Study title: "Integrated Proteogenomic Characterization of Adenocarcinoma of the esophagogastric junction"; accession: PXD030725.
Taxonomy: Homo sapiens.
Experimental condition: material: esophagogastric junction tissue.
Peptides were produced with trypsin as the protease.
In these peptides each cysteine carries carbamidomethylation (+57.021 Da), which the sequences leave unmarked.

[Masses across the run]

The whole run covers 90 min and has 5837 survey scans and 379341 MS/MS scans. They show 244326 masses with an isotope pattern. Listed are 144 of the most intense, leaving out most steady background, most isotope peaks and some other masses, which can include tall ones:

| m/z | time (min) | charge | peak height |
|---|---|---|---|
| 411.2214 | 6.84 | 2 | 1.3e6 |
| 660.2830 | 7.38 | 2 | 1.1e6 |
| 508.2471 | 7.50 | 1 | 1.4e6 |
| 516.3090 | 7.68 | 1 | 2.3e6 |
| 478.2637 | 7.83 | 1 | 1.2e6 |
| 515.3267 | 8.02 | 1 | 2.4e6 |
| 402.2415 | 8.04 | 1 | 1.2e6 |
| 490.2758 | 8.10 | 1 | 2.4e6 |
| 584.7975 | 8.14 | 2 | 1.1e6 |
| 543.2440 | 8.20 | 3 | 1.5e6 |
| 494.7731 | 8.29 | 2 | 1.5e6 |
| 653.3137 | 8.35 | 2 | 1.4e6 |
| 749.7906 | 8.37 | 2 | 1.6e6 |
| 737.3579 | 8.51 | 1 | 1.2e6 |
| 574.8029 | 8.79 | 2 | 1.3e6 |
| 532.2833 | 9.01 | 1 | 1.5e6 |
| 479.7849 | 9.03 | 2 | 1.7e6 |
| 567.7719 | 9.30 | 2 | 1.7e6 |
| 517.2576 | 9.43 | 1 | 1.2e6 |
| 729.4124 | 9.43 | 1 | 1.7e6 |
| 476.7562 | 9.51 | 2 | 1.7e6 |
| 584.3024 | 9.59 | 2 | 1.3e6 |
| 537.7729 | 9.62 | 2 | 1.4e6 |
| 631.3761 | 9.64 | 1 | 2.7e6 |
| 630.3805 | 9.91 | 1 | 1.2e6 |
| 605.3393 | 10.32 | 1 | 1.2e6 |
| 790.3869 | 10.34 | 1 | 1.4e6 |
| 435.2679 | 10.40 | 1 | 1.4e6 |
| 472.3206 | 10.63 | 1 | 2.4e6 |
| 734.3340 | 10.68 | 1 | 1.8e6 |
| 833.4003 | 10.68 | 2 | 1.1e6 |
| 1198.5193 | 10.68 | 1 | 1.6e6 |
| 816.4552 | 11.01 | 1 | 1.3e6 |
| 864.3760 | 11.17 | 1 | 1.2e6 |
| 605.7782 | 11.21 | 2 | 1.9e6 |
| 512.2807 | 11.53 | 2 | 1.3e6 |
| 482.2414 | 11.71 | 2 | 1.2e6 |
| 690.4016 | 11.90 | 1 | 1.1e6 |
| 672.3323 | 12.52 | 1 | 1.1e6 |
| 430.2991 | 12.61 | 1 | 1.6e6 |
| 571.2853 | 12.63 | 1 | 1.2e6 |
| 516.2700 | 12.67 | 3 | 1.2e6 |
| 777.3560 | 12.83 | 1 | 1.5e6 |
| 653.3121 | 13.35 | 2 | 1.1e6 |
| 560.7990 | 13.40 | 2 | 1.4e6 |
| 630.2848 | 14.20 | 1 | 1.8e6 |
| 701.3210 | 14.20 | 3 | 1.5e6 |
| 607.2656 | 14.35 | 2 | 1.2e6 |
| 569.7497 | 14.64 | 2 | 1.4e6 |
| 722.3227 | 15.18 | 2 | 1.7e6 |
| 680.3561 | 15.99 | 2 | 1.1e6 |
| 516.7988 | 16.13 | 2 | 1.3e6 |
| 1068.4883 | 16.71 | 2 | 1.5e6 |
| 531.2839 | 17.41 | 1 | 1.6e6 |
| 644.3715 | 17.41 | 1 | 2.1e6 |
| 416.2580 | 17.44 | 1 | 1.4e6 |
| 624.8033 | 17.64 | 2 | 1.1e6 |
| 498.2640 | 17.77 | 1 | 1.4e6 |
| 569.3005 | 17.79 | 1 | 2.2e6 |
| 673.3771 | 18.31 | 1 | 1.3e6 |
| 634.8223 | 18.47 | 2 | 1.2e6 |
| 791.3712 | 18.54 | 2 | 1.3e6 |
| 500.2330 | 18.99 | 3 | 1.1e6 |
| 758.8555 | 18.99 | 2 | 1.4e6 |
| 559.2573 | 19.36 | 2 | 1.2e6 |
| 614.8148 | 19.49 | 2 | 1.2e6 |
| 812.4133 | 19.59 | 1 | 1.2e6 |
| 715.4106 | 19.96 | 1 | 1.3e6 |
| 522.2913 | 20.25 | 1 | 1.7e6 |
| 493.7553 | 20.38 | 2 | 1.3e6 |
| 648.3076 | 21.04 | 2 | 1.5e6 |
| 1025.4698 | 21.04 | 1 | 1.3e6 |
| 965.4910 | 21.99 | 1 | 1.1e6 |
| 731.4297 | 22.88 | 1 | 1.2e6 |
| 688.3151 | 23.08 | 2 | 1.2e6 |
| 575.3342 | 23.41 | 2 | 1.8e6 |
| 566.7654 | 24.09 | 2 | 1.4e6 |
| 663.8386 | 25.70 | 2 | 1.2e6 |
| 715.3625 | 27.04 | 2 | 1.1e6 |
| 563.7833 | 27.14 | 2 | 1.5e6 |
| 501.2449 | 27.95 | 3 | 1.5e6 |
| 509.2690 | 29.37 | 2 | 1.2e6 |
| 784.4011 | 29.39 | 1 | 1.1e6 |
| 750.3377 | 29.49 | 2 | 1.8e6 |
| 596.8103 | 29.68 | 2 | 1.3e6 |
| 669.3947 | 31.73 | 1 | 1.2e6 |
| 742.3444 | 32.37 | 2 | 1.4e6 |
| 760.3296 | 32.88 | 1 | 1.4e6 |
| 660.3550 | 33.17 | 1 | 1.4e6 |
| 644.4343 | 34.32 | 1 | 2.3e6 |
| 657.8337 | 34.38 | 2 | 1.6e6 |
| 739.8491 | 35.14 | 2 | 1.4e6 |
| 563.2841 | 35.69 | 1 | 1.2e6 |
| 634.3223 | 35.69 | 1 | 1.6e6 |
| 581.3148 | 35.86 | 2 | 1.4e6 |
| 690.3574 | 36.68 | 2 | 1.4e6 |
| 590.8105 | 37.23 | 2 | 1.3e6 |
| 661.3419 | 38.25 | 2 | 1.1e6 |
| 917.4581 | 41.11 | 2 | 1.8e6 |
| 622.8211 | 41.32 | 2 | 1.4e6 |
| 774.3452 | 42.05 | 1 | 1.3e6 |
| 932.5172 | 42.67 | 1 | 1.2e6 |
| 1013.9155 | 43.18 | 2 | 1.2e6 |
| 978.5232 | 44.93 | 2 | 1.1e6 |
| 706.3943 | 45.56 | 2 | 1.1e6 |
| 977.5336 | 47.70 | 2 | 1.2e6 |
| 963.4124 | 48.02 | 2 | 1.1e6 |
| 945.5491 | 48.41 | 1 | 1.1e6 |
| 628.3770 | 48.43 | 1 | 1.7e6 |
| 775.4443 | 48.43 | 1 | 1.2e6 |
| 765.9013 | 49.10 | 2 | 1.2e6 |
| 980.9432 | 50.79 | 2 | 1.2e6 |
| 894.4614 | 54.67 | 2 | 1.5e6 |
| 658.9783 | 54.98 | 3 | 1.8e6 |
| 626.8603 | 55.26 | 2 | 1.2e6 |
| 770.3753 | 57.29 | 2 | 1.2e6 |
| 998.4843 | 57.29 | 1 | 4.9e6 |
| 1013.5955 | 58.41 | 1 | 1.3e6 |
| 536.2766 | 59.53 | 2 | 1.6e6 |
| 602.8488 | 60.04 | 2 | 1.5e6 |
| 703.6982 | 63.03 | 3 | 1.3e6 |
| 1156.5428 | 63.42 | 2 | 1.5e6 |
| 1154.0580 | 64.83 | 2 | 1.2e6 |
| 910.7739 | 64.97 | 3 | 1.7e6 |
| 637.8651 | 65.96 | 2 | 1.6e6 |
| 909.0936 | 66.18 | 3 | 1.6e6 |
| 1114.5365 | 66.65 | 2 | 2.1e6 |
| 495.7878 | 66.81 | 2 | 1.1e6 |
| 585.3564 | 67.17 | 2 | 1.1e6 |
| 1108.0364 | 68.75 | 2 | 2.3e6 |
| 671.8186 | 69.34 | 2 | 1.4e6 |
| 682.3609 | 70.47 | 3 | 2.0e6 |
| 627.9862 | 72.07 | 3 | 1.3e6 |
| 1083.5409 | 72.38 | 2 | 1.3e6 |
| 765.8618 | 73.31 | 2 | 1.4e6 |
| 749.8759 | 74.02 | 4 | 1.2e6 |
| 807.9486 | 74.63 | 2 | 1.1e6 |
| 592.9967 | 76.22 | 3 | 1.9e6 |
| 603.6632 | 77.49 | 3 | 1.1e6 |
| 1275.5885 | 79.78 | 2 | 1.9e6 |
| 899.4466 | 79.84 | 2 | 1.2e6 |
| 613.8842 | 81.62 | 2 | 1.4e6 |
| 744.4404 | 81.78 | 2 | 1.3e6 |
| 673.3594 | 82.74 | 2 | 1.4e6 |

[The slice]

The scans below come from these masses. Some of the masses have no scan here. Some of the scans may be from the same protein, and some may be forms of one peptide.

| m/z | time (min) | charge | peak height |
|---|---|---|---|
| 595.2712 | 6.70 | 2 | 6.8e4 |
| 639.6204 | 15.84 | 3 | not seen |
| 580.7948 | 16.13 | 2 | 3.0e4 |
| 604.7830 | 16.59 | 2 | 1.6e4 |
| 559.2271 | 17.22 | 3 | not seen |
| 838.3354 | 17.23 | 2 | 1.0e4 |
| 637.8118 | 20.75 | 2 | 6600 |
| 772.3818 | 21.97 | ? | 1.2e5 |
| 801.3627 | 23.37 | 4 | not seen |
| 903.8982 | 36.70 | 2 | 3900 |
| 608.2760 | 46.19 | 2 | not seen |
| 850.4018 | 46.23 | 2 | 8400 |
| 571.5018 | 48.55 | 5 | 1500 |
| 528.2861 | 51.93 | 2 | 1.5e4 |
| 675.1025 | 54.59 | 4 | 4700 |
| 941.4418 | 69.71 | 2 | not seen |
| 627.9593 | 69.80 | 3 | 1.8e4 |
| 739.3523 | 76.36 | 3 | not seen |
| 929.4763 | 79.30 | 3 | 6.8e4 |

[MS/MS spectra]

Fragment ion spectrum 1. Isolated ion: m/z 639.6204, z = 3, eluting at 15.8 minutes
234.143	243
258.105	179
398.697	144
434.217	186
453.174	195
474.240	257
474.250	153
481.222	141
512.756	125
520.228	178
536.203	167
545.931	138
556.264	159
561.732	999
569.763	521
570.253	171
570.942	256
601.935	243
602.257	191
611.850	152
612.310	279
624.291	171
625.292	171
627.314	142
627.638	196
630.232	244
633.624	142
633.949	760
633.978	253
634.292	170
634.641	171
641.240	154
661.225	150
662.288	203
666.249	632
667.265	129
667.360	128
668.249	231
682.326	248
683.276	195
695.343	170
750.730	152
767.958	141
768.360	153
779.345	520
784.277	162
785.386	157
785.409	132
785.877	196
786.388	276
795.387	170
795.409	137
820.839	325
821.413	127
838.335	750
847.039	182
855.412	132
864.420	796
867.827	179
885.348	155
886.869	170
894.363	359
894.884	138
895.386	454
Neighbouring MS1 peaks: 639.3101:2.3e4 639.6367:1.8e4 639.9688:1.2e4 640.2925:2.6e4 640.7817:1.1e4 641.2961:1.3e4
Marked peaks: 234.143 y2 +SK, 666.249 y6, 779.345 y7 +I, 894.363 y8 +D, 561.732 y10^2+ +PM, 838.335 y15^2+, 795.409 b7, 569.763 b10^2+ +PMD, 633.624 precursor-H2O^3+, 633.949 precursor-NH3^3+
Ranked matches:
* LKEGHETPMDIDSDDSK (confidence 0.90)

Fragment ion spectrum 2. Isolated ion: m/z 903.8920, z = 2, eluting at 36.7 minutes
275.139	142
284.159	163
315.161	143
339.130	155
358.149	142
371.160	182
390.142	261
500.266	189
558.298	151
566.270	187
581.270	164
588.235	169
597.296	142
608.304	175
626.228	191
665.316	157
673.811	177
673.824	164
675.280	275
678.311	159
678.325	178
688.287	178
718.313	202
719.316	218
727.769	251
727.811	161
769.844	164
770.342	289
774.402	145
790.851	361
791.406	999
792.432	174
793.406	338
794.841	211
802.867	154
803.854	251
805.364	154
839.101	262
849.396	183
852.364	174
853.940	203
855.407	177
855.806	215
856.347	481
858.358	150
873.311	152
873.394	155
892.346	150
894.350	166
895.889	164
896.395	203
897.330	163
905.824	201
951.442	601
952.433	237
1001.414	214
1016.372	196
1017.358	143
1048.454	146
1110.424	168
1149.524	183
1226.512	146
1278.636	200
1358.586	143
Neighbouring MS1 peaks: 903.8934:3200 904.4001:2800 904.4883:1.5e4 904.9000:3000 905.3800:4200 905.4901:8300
Marked peaks: 856.347 y7, 1016.372 y8 +C, 1226.512 y10 +PI, 802.867 y13^2+ +SYK, 581.270 b5, 678.325 b6 +P, 791.406 b7 +I, 951.442 b8 +C, 1149.524 b10 +PT, 719.316 b12^2+ +CQ, 769.844 b13^2+ +T, 566.270 b10-H2O^2+, 390.142 internal TCQ, 770.342 b13^2+ 13C
Ranked matches:
* AMSYKPICPTCQTSY (confidence 0.99)

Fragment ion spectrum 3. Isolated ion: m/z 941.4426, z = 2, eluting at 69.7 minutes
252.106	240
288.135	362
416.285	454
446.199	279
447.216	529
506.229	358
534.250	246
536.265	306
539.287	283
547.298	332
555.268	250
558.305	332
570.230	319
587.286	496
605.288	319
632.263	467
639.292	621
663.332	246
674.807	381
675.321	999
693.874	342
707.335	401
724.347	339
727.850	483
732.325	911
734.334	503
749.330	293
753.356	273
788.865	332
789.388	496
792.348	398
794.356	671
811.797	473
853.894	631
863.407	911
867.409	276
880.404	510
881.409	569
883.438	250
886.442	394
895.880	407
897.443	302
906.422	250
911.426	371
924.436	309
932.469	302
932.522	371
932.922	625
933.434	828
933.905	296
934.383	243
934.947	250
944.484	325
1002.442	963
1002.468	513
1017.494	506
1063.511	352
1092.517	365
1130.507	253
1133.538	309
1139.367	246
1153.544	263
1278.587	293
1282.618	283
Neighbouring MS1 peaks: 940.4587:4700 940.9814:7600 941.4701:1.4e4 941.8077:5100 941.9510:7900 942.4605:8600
Marked peaks: 547.298 y4, 707.335 y5 +C, 794.356 y6 +S, 1002.468 y8 +HA, 1130.507 y9 +Q, 639.292 y10^2+ +F, 674.807 y11^2+ +A, 534.250 b5, 605.288 b6 +A, 880.404 b8 +FQ, 1017.494 b9 +H, 732.325 b13^2+, 788.865 b14^2+ +L, 853.894 y14-NH3^2+, 288.135 b3-H2O, 587.286 b6-H2O, 734.334 b7-H2O, 863.407 b8-NH3, 932.922 precursor-NH3^2+, 881.409 b8 13C
Ranked matches:
* ASFIDAFQHASCQLMR (confidence 0.99)

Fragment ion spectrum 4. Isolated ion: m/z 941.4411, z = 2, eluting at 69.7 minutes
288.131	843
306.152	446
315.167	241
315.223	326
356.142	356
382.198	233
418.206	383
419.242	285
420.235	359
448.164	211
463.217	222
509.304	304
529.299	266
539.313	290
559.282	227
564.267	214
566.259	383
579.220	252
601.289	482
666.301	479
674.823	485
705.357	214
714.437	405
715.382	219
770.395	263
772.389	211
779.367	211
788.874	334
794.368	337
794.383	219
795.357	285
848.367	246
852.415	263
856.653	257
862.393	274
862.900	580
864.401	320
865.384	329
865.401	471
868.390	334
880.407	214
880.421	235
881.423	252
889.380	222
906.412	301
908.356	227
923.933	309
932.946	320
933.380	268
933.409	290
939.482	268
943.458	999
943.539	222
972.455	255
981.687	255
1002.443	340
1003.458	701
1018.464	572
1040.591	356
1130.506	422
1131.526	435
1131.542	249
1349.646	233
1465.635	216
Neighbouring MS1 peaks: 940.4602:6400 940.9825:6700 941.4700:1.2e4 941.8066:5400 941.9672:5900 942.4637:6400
Same precursor as scan 3 and at about the same time. Shared peaks include that scan's b8, b14^2+, y6, y9 and y11^2+.
Marked peaks: 419.242 y3 +LMR, 794.368 y6 +SCQ, 865.401 y7 +A, 1002.443 y8 +H, 1130.506 y9 +Q, 674.823 y11^2+ +AF, 862.393 y14^2+ +FID, 880.421 b8, 788.874 b14^2+, 848.367 y7-NH3, 666.301 y11-NH3^2+, 288.131 b3-H2O, 463.217 internal SFID, 881.423 b8 13C
Ranked matches:
* ASFIDAFQHASCQLMR (confidence 0.99)

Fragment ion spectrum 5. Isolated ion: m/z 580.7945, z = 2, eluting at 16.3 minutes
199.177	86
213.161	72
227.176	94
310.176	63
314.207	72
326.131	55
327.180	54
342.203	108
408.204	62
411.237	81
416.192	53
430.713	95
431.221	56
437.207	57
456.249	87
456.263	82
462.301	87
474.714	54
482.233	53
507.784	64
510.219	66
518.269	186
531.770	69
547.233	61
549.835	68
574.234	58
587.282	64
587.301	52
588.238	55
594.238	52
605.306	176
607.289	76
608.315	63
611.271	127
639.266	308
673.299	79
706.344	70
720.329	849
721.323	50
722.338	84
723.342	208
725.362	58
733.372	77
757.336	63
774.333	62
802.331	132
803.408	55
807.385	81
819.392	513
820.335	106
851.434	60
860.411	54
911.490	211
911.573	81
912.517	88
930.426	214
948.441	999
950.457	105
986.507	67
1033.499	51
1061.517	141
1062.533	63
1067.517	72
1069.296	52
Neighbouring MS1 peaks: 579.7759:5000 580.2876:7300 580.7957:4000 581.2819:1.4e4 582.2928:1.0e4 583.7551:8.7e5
Marked peaks: 310.176 y2 +YK, 518.269 y4 +AH, 605.306 y5 +S, 720.329 y6 +D, 819.392 y7 +V, 948.441 y8 +E, 1061.517 y9 +I, 213.161 b2 +VI, 342.203 b3 +E, 851.434 b8, 587.301 y5-H2O, 930.426 y8-H2O, 314.207 a3
Ranked matches:
* VIEVDSAHYK (confidence 0.99)

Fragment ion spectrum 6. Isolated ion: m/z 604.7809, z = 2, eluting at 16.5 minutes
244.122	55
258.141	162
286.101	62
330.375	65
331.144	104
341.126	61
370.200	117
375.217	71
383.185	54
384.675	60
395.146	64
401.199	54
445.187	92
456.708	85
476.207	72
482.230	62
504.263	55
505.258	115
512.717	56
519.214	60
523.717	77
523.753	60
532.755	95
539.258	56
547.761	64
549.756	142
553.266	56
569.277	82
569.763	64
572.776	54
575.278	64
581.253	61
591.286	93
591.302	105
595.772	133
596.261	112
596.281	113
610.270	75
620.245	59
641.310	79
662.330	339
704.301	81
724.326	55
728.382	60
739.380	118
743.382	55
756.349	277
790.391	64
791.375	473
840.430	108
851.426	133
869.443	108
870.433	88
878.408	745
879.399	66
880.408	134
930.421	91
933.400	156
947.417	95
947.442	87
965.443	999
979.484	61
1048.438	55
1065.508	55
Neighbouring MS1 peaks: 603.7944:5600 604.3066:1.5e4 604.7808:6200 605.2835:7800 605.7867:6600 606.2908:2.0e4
Marked peaks: 375.217 y3 +LDK, 504.263 y4 +E, 591.302 y5 +S, 662.330 y6 +A, 791.375 y7 +E, 878.408 y8 +S, 965.443 y9 +S, 532.755 y10^2+ +V, 947.442 b10, 523.753 y10-H2O^2+, 595.772 precursor-H2O^2+, 596.281 precursor-NH3^2+, 401.199 internal ASEL
Ranked matches:
* GSVSSEASELDK (confidence 0.99)

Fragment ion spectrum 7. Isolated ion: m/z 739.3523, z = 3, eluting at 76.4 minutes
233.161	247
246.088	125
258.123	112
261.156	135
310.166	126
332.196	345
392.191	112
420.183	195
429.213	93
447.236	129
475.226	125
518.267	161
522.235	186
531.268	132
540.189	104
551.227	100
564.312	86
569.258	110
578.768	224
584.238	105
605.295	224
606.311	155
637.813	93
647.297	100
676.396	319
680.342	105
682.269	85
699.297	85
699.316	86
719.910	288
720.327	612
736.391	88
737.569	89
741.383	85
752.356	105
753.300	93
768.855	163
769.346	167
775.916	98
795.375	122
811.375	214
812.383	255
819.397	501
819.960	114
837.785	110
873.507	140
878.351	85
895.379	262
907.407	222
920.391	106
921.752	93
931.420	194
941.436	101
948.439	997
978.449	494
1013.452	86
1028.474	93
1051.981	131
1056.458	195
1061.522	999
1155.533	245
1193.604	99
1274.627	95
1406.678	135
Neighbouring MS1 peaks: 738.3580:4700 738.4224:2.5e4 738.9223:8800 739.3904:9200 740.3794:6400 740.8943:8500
Relative to scan 5, this peptide measures about 1055.46 Da heavier. The peaks in common include that scan's y4, y5, y6, y7, y8 and y9.
Marked peaks: 447.236 y3 +HYK, 518.267 y4 +A, 605.295 y5 +S, 720.327 y6 +D, 819.397 y7 +V, 948.439 y8 +E, 1061.522 y9 +I, 531.268 y9^2+, 1274.627 y11 +NV, 637.813 y11^2+, 768.855 y13^2+ +MM, 907.407 y15^2+ +NY, 978.449 y17^2+ +AA, 1051.981 y18^2+ +F, 261.156 b2 +LF, 332.196 b3 +A, 680.342 b6 +ANY, 811.375 b7 +M, 1056.458 b9 +MN, 1155.533 b10 +V, 931.420 y8-NH3, 233.161 a2, 246.088 internal MN, 420.183 internal AANY, 540.189 internal NYMM
Ranked matches:
* LFAANYMMNVIEVDSAHYK (confidence 0.99)

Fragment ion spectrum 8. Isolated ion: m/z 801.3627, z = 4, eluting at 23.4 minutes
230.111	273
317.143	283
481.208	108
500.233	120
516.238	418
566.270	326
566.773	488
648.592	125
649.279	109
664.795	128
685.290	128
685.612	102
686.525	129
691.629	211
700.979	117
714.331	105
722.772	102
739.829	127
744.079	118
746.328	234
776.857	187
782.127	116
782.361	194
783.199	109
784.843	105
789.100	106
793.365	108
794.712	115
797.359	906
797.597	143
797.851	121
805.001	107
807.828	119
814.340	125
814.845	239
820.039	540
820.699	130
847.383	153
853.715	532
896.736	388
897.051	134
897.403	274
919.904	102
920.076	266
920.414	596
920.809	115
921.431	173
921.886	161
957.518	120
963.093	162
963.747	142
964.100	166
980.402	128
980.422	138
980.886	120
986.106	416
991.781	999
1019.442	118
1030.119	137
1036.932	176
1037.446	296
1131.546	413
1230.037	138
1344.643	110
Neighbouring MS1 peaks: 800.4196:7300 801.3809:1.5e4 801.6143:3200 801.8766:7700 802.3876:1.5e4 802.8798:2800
Marked peaks: 1131.546 y10, 566.270 y10^2+, 700.979 y18^3+, 920.076 y25^3+, 991.781 y27^3+ +SQ, 744.079 y27^4+, 230.111 b2 +TQ, 317.143 b3 +S, 516.238 b5 +QA, 746.328 b7 +ET, 1019.442 b28^3+, 920.414 y25^3+ 13C
Ranked matches:
* TQSQAETPSGDMHQHEGHIPNAVDSCLQK (confidence 0.70)
* anything else (confidence 0.30)

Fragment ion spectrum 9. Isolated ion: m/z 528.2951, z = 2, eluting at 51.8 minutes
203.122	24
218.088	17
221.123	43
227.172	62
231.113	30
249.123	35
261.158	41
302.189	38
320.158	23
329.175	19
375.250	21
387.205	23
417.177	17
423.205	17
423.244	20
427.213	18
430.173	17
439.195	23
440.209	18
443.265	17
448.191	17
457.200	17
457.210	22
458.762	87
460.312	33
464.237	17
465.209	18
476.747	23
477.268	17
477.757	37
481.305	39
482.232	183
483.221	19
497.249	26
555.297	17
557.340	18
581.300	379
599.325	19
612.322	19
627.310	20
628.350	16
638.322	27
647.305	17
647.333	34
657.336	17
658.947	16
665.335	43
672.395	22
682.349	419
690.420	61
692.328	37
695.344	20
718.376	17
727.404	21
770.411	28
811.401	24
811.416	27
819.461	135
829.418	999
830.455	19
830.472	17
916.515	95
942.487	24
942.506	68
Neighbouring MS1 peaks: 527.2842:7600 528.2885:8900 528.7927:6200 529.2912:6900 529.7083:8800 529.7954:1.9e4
Marked peaks: 482.232 y4, 581.300 y5 +V, 682.349 y6 +T, 829.418 y7 +F, 942.506 y8 +I, 227.172 b2 +LI, 465.209 y4-NH3, 811.416 y7-H2O, 231.113 internal FT-H2O, 249.123 internal FT, 261.158 internal IF, 320.158 internal VGY
Ranked matches:
* LIFTVGYSR (confidence 0.99)

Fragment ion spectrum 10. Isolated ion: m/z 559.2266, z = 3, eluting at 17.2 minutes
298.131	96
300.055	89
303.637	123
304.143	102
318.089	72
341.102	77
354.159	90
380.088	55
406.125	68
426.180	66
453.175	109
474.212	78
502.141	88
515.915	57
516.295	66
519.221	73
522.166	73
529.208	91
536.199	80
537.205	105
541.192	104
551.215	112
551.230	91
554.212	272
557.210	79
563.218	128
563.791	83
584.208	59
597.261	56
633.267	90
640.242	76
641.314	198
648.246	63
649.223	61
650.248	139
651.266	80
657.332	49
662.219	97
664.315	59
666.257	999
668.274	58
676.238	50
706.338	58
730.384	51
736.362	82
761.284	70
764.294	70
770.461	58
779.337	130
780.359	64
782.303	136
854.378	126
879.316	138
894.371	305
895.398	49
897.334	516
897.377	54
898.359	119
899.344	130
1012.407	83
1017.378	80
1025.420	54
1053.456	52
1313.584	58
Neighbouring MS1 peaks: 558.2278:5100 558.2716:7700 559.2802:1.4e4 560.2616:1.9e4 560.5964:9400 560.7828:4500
Against scan 1, this peptide measures about 241.18 Da lighter. The peaks in common include scan 1's y6, y7 and y8.
Marked peaks: 551.230 y5, 666.257 y6 +D, 779.337 y7 +I, 894.371 y8 +D, 1025.420 y9 +M, 453.175 b4, 554.212 b5 +T, 651.266 b6 +P, 782.303 b7 +M, 897.334 b8 +D, 648.246 y6-H2O, 649.223 y6-NH3, 668.274 y12-NH3^2+, 536.199 b5-H2O, 633.267 b6-H2O, 764.294 b7-H2O, 879.316 b8-H2O, 318.089 internal DSD
Ranked matches:
* EGHETPMDIDSDDSK (confidence 0.99)

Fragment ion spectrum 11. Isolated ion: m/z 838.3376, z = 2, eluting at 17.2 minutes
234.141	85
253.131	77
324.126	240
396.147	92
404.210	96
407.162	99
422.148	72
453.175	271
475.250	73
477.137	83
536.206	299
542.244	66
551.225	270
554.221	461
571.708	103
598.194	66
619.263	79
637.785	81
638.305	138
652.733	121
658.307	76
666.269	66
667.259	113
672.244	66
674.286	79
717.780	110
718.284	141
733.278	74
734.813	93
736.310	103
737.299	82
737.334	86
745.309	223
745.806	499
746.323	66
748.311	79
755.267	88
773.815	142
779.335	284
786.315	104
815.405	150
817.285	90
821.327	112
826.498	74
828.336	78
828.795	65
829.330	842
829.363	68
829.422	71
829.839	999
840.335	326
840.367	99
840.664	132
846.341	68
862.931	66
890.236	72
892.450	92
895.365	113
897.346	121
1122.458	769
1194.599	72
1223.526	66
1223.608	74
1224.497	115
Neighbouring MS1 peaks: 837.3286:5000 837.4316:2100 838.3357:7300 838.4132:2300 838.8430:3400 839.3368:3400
Same neutral mass as scan 10, at another charge and at about the same time. The peaks in common include that scan's b4, b5, b8, y5, y6 and y7.
Marked peaks: 234.141 y2 +SK, 551.225 y5 +SDD, 666.269 y6 +D, 779.335 y7 +I, 1122.458 y10 +PMD, 1223.526 y11 +T, 745.309 y13^2+ +HE, 773.815 y14^2+ +G, 324.126 b3 +EGH, 453.175 b4 +E, 554.221 b5 +T, 897.346 b8 +PMD, 736.310 y13-H2O^2+, 536.206 b5-H2O, 829.330 precursor-H2O^2+, 829.839 precursor-NH3^2+
Ranked matches:
* EGHETPMDIDSDDSK (confidence 0.99)

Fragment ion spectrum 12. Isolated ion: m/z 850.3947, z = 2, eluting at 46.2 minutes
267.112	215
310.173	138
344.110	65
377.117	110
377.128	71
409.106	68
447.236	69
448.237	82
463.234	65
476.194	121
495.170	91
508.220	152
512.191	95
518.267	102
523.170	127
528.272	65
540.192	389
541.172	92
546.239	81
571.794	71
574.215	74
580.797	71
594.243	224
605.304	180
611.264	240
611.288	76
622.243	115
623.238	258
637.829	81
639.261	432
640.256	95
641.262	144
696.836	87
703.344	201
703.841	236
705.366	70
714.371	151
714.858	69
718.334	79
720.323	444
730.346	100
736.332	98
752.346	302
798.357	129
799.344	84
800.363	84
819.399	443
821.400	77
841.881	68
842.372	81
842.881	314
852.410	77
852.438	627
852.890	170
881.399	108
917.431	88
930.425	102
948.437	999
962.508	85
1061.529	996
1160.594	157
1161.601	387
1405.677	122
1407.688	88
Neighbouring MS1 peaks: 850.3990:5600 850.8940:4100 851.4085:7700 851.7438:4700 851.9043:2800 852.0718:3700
Relative to scan 7, the neutral mass is about 516.26 Da lighter. The peaks in common include scan 7's y3, y4, y5, y6, y7, y8 and y9. Moved by the same mass: scan 7's b9 to 540.192 (b4 here), b10 to 639.261 (b5 here).
Marked peaks: 310.173 y2 +YK, 447.236 y3 +H, 518.267 y4 +A, 605.304 y5 +S, 720.323 y6 +D, 819.399 y7 +V, 948.437 y8 +E, 1061.529 y9 +I, 1160.594 y10 +V, 580.797 y10^2+, 637.829 y11^2+ +N, 1405.677 y12 +M, 703.344 y12^2+, 540.192 b4, 639.261 b5 +V, 752.346 b6 +I, 881.399 b7 +E, 930.425 y8-H2O, 571.794 y10-H2O^2+, 523.170 b4-NH3, 622.243 b5-NH3, 267.112 a2, 611.264 a5, 841.881 precursor-NH3^2+, 377.128 internal MMN, 703.841 y12^2+ 13C
Ranked matches:
* YMMNVIEVDSAHYK (confidence 0.99)

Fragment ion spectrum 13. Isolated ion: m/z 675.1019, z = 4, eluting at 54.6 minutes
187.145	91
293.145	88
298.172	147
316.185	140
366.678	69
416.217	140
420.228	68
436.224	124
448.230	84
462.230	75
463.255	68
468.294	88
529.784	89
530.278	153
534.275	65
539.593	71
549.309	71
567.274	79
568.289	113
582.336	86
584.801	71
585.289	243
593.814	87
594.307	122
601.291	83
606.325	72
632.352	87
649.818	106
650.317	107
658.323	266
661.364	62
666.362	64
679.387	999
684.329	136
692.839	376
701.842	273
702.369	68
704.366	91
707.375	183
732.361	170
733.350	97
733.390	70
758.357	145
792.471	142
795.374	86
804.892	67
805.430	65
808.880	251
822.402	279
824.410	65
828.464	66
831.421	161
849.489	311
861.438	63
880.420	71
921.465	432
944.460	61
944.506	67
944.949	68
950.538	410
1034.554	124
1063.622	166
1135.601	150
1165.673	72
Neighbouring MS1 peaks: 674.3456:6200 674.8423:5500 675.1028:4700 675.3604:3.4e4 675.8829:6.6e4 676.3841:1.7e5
Marked peaks: 468.294 y4, 582.336 y5 +N, 679.387 y6 +P, 792.471 y7 +L, 849.489 y8 +G, 950.538 y9 +T, 1063.622 y10 +L, 448.230 b4, 585.289 b5 +H, 293.145 b5^2+, 732.361 b6 +F, 366.678 b6^2+, 831.421 b7 +V, 416.217 b7^2+, 944.506 b8 +L, 529.784 b9^2+ +N, 593.814 b10^2+ +Q, 658.323 b11^2+ +E, 701.842 b12^2+ +S, 567.274 b5-H2O, 584.801 b10-H2O^2+, 649.818 b11-NH3^2+, 692.839 b12-H2O^2+, 758.357 b13-H2O^2+, 808.880 b14-H2O^2+, 944.460 b17-H2O^2+, 944.949 b17-NH3^2+, 704.366 a6, 650.317 b11-NH3^2+ 13C
Ranked matches:
* HPNVHFVLNQESMTLTGLPNHLAK (confidence 0.99)
Likely co-fragmented peptide: TLTIVDTGIGMTK, 2+, precursor 675.37. Ions: 316.185 b3, 436.224 y4, 549.309 y5, 606.325 y6, 707.375 y7, 822.402 y8, 921.465 y9, 1034.554 y10, 1135.601 y11

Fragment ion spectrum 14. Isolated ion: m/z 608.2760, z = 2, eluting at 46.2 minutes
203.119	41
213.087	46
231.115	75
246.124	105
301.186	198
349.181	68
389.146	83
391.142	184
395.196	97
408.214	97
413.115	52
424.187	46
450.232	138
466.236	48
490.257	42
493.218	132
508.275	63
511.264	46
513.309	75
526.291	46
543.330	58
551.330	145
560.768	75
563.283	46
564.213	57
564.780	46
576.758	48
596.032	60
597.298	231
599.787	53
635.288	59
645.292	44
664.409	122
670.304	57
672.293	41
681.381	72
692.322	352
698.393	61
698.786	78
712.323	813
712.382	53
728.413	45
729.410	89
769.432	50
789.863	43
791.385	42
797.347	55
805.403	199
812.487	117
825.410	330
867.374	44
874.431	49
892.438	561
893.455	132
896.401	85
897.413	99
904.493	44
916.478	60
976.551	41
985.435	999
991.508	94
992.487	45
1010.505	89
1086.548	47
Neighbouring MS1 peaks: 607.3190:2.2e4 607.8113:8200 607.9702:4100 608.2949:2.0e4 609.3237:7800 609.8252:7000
Marked peaks: 349.181 y3 +SSR, 450.232 y4 +T, 597.298 y5 +F, 712.323 y6 +D, 825.410 y7 +L, 985.435 y8 +C, 493.218 y8^2+, 231.115 b2 +MV, 391.142 b3 +C, 867.374 b7, 203.119 a2, 389.146 internal CLD
Ranked matches:
* MVCLDFTSSR (confidence 0.99)

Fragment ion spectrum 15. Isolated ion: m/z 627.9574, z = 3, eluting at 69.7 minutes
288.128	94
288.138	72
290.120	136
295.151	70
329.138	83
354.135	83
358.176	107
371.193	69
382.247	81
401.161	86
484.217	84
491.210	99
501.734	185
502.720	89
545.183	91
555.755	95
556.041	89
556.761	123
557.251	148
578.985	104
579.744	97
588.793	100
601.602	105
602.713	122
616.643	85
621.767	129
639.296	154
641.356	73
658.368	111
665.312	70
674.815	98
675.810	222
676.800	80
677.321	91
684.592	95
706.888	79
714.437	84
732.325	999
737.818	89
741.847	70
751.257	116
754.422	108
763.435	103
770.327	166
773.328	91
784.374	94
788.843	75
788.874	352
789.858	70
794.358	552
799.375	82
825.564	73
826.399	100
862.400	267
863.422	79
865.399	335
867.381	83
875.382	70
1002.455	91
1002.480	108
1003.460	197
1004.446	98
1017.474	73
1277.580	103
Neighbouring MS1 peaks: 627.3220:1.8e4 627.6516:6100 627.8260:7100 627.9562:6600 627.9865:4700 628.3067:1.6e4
The same neutral mass as scan 4, at another charge and at about the same time. Shared peaks include scan 4's b14^2+, y6, y7, y8, y11^2+ and y14^2+.
Marked peaks: 794.358 y6, 865.399 y7 +A, 1002.455 y8 +H, 501.734 y8^2+, 1277.580 y10 +FQ, 639.296 y10^2+, 674.815 y11^2+ +A, 862.400 y14^2+ +FID, 1017.474 b9, 732.325 b13^2+, 788.874 b14^2+ +L, 556.761 y9-H2O^2+, 557.251 y9-NH3^2+, 288.138 b3-H2O
Ranked matches:
* ASFIDAFQHASCQLMR (confidence 0.99)

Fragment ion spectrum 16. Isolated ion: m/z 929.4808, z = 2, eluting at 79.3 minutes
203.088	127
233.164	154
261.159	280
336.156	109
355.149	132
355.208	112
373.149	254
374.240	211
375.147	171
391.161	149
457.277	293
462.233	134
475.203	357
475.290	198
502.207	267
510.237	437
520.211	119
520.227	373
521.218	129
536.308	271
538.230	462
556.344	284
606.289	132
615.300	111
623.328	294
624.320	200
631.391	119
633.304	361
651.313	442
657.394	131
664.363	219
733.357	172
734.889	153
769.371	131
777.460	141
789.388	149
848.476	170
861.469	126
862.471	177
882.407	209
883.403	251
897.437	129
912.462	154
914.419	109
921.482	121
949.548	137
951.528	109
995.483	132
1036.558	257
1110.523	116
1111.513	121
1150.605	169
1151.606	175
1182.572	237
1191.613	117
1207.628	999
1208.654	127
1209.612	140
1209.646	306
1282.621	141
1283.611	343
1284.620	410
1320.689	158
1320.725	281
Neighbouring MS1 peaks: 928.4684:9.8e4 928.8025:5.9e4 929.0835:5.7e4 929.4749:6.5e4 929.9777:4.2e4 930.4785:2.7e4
Marked peaks: 882.407 y7, 995.483 y8 +L, 1110.523 y9 +D, 1282.621 y11 +TA, 261.159 b2 +IF, 374.240 b3 +L, 475.290 b4 +T, 861.469 b8, 633.304 y11-NH3^2+, 733.357 y13-NH3^2+, 789.388 y14-H2O^2+, 457.277 b4-H2O, 556.344 b5-H2O, 657.394 b6-H2O, 233.164 a2, 462.233 internal NLFS, 502.207 internal LNCN, 862.471 b8 13C, 883.403 y7 13C
Ranked matches:
* IFLTVTADLNCNLFSK at M+2 (confidence 0.85)
* anything else (confidence 0.15)

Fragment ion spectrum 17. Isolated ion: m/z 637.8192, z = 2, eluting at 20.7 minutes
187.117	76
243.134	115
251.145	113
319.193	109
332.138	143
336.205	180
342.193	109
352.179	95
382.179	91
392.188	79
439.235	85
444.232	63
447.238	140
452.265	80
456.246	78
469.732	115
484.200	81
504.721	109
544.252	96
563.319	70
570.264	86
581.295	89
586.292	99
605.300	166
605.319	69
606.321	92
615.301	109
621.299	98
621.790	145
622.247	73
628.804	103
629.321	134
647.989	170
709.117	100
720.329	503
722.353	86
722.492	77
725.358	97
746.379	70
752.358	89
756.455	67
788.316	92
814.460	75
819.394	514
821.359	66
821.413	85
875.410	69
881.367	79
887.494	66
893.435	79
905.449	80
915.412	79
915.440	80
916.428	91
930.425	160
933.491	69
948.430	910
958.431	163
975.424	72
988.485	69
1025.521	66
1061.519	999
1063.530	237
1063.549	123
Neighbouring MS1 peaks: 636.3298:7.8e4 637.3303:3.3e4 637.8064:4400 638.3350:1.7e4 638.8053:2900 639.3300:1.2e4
Relative to scan 5, the neutral mass is about 114.05 Da heavier. Recurring here: that scan's y5, y6, y7, y8 and y9. Shifted by that mass: scan 5's b3 to 456.246 (b4 here).
Marked peaks: 447.238 y3 +HYK, 605.300 y5 +SA, 720.329 y6 +D, 819.394 y7 +V, 948.430 y8 +E, 1061.519 y9 +I, 456.246 b4, 930.425 y8-H2O, 628.804 precursor-H2O^2+, 243.134 internal IE
Ranked matches:
* NVIEVDSAHYK (confidence 0.99)

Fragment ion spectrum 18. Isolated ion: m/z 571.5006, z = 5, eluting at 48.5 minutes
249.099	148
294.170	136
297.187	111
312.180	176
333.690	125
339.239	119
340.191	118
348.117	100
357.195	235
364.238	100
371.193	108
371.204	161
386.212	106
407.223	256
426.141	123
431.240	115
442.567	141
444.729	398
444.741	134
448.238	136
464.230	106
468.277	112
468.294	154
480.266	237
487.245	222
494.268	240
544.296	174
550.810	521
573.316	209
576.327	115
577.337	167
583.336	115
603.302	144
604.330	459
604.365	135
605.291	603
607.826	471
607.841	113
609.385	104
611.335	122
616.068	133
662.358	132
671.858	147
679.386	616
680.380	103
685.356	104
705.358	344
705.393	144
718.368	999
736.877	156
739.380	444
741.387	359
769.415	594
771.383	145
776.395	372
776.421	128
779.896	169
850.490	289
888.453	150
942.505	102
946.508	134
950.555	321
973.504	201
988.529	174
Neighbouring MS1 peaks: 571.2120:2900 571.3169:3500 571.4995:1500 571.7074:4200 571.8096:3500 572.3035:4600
Against scan 13, the neutral mass is about 156.09 Da heavier. Shared peaks include that scan's y4, y6 and y9. Moved by the same mass, divided by the ion's charge: scan 13's b4 to 604.330 (b5 here), b5 to 741.387 (b6 here), b6 to 888.453 (b7 here), b6^2+ to 444.729 (b7^2+ here), b7^2+ to 494.268 (b8^2+ here).
Marked peaks: 468.294 y4, 679.386 y6 +PN, 950.555 y9 +TGL, 294.170 b2 +RH, 604.330 b5 +PNV, 741.387 b6 +H, 371.204 b6^2+, 888.453 b7 +F, 444.729 b7^2+, 494.268 b8^2+ +V, 550.810 b9^2+ +L, 607.826 b10^2+ +N, 671.858 b11^2+ +Q, 448.238 b11^3+, 779.896 b13^2+ +ES, 662.358 y6-NH3, 487.245 b4-H2O, 771.383 b13-NH3^2+
Ranked matches:
* RHPNVHFVLNQESMTLTGLPNHLAK (confidence 0.99)

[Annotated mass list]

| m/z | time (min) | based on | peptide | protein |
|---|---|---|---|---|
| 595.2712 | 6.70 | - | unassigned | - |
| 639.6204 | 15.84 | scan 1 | LKEGHETPMDIDSDDSK | DTX3L |
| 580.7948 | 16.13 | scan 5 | VIEVDSAHYK | DTX3L |
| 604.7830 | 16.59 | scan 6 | GSVSSEASELDK | DTX3L |
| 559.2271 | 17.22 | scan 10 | EGHETPMDIDSDDSK | DTX3L |
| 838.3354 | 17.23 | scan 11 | EGHETPMDIDSDDSK | DTX3L |
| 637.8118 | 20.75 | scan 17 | NVIEVDSAHYK | DTX3L |
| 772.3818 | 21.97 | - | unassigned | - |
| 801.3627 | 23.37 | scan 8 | TQSQAETPSGDMHQHEGHIPNAVDSCLQK (uncertain) | DTX3L, if the peptide is right |
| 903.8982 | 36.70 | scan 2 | AMSYKPICPTCQTSY | DTX3L |
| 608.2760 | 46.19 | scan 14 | MVCLDFTSSR | DTX3L |
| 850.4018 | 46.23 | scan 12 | YMMNVIEVDSAHYK | DTX3L |
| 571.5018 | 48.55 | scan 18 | RHPNVHFVLNQESMTLTGLPNHLAK | DTX3L |
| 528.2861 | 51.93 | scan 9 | LIFTVGYSR | DTX3L |
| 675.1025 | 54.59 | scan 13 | HPNVHFVLNQESMTLTGLPNHLAK | DTX3L |
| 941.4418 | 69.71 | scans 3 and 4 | ASFIDAFQHASCQLMR | DTX3L |
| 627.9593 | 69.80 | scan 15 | ASFIDAFQHASCQLMR | DTX3L |
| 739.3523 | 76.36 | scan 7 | LFAANYMMNVIEVDSAHYK | DTX3L |
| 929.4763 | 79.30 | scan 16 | IFLTVTADLNCNLFSK at M+2 | DTX3L |

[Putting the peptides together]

- Scans 1, 2, 3, 4, 5, 6, 7, 9, 10, 11, 12, 13, 14, 15, 16, 17 and 18: 14 peptides of E3 ubiquitin-protein ligase DTX3L (DTX3L, Q8TDB6). These scans cover residues 134-149, 274-283, 368-386, 435-450, 477-501, 520-536, 544-555, 589-603 and 685-693 of its 740 residues. Scan 8 may belong here too.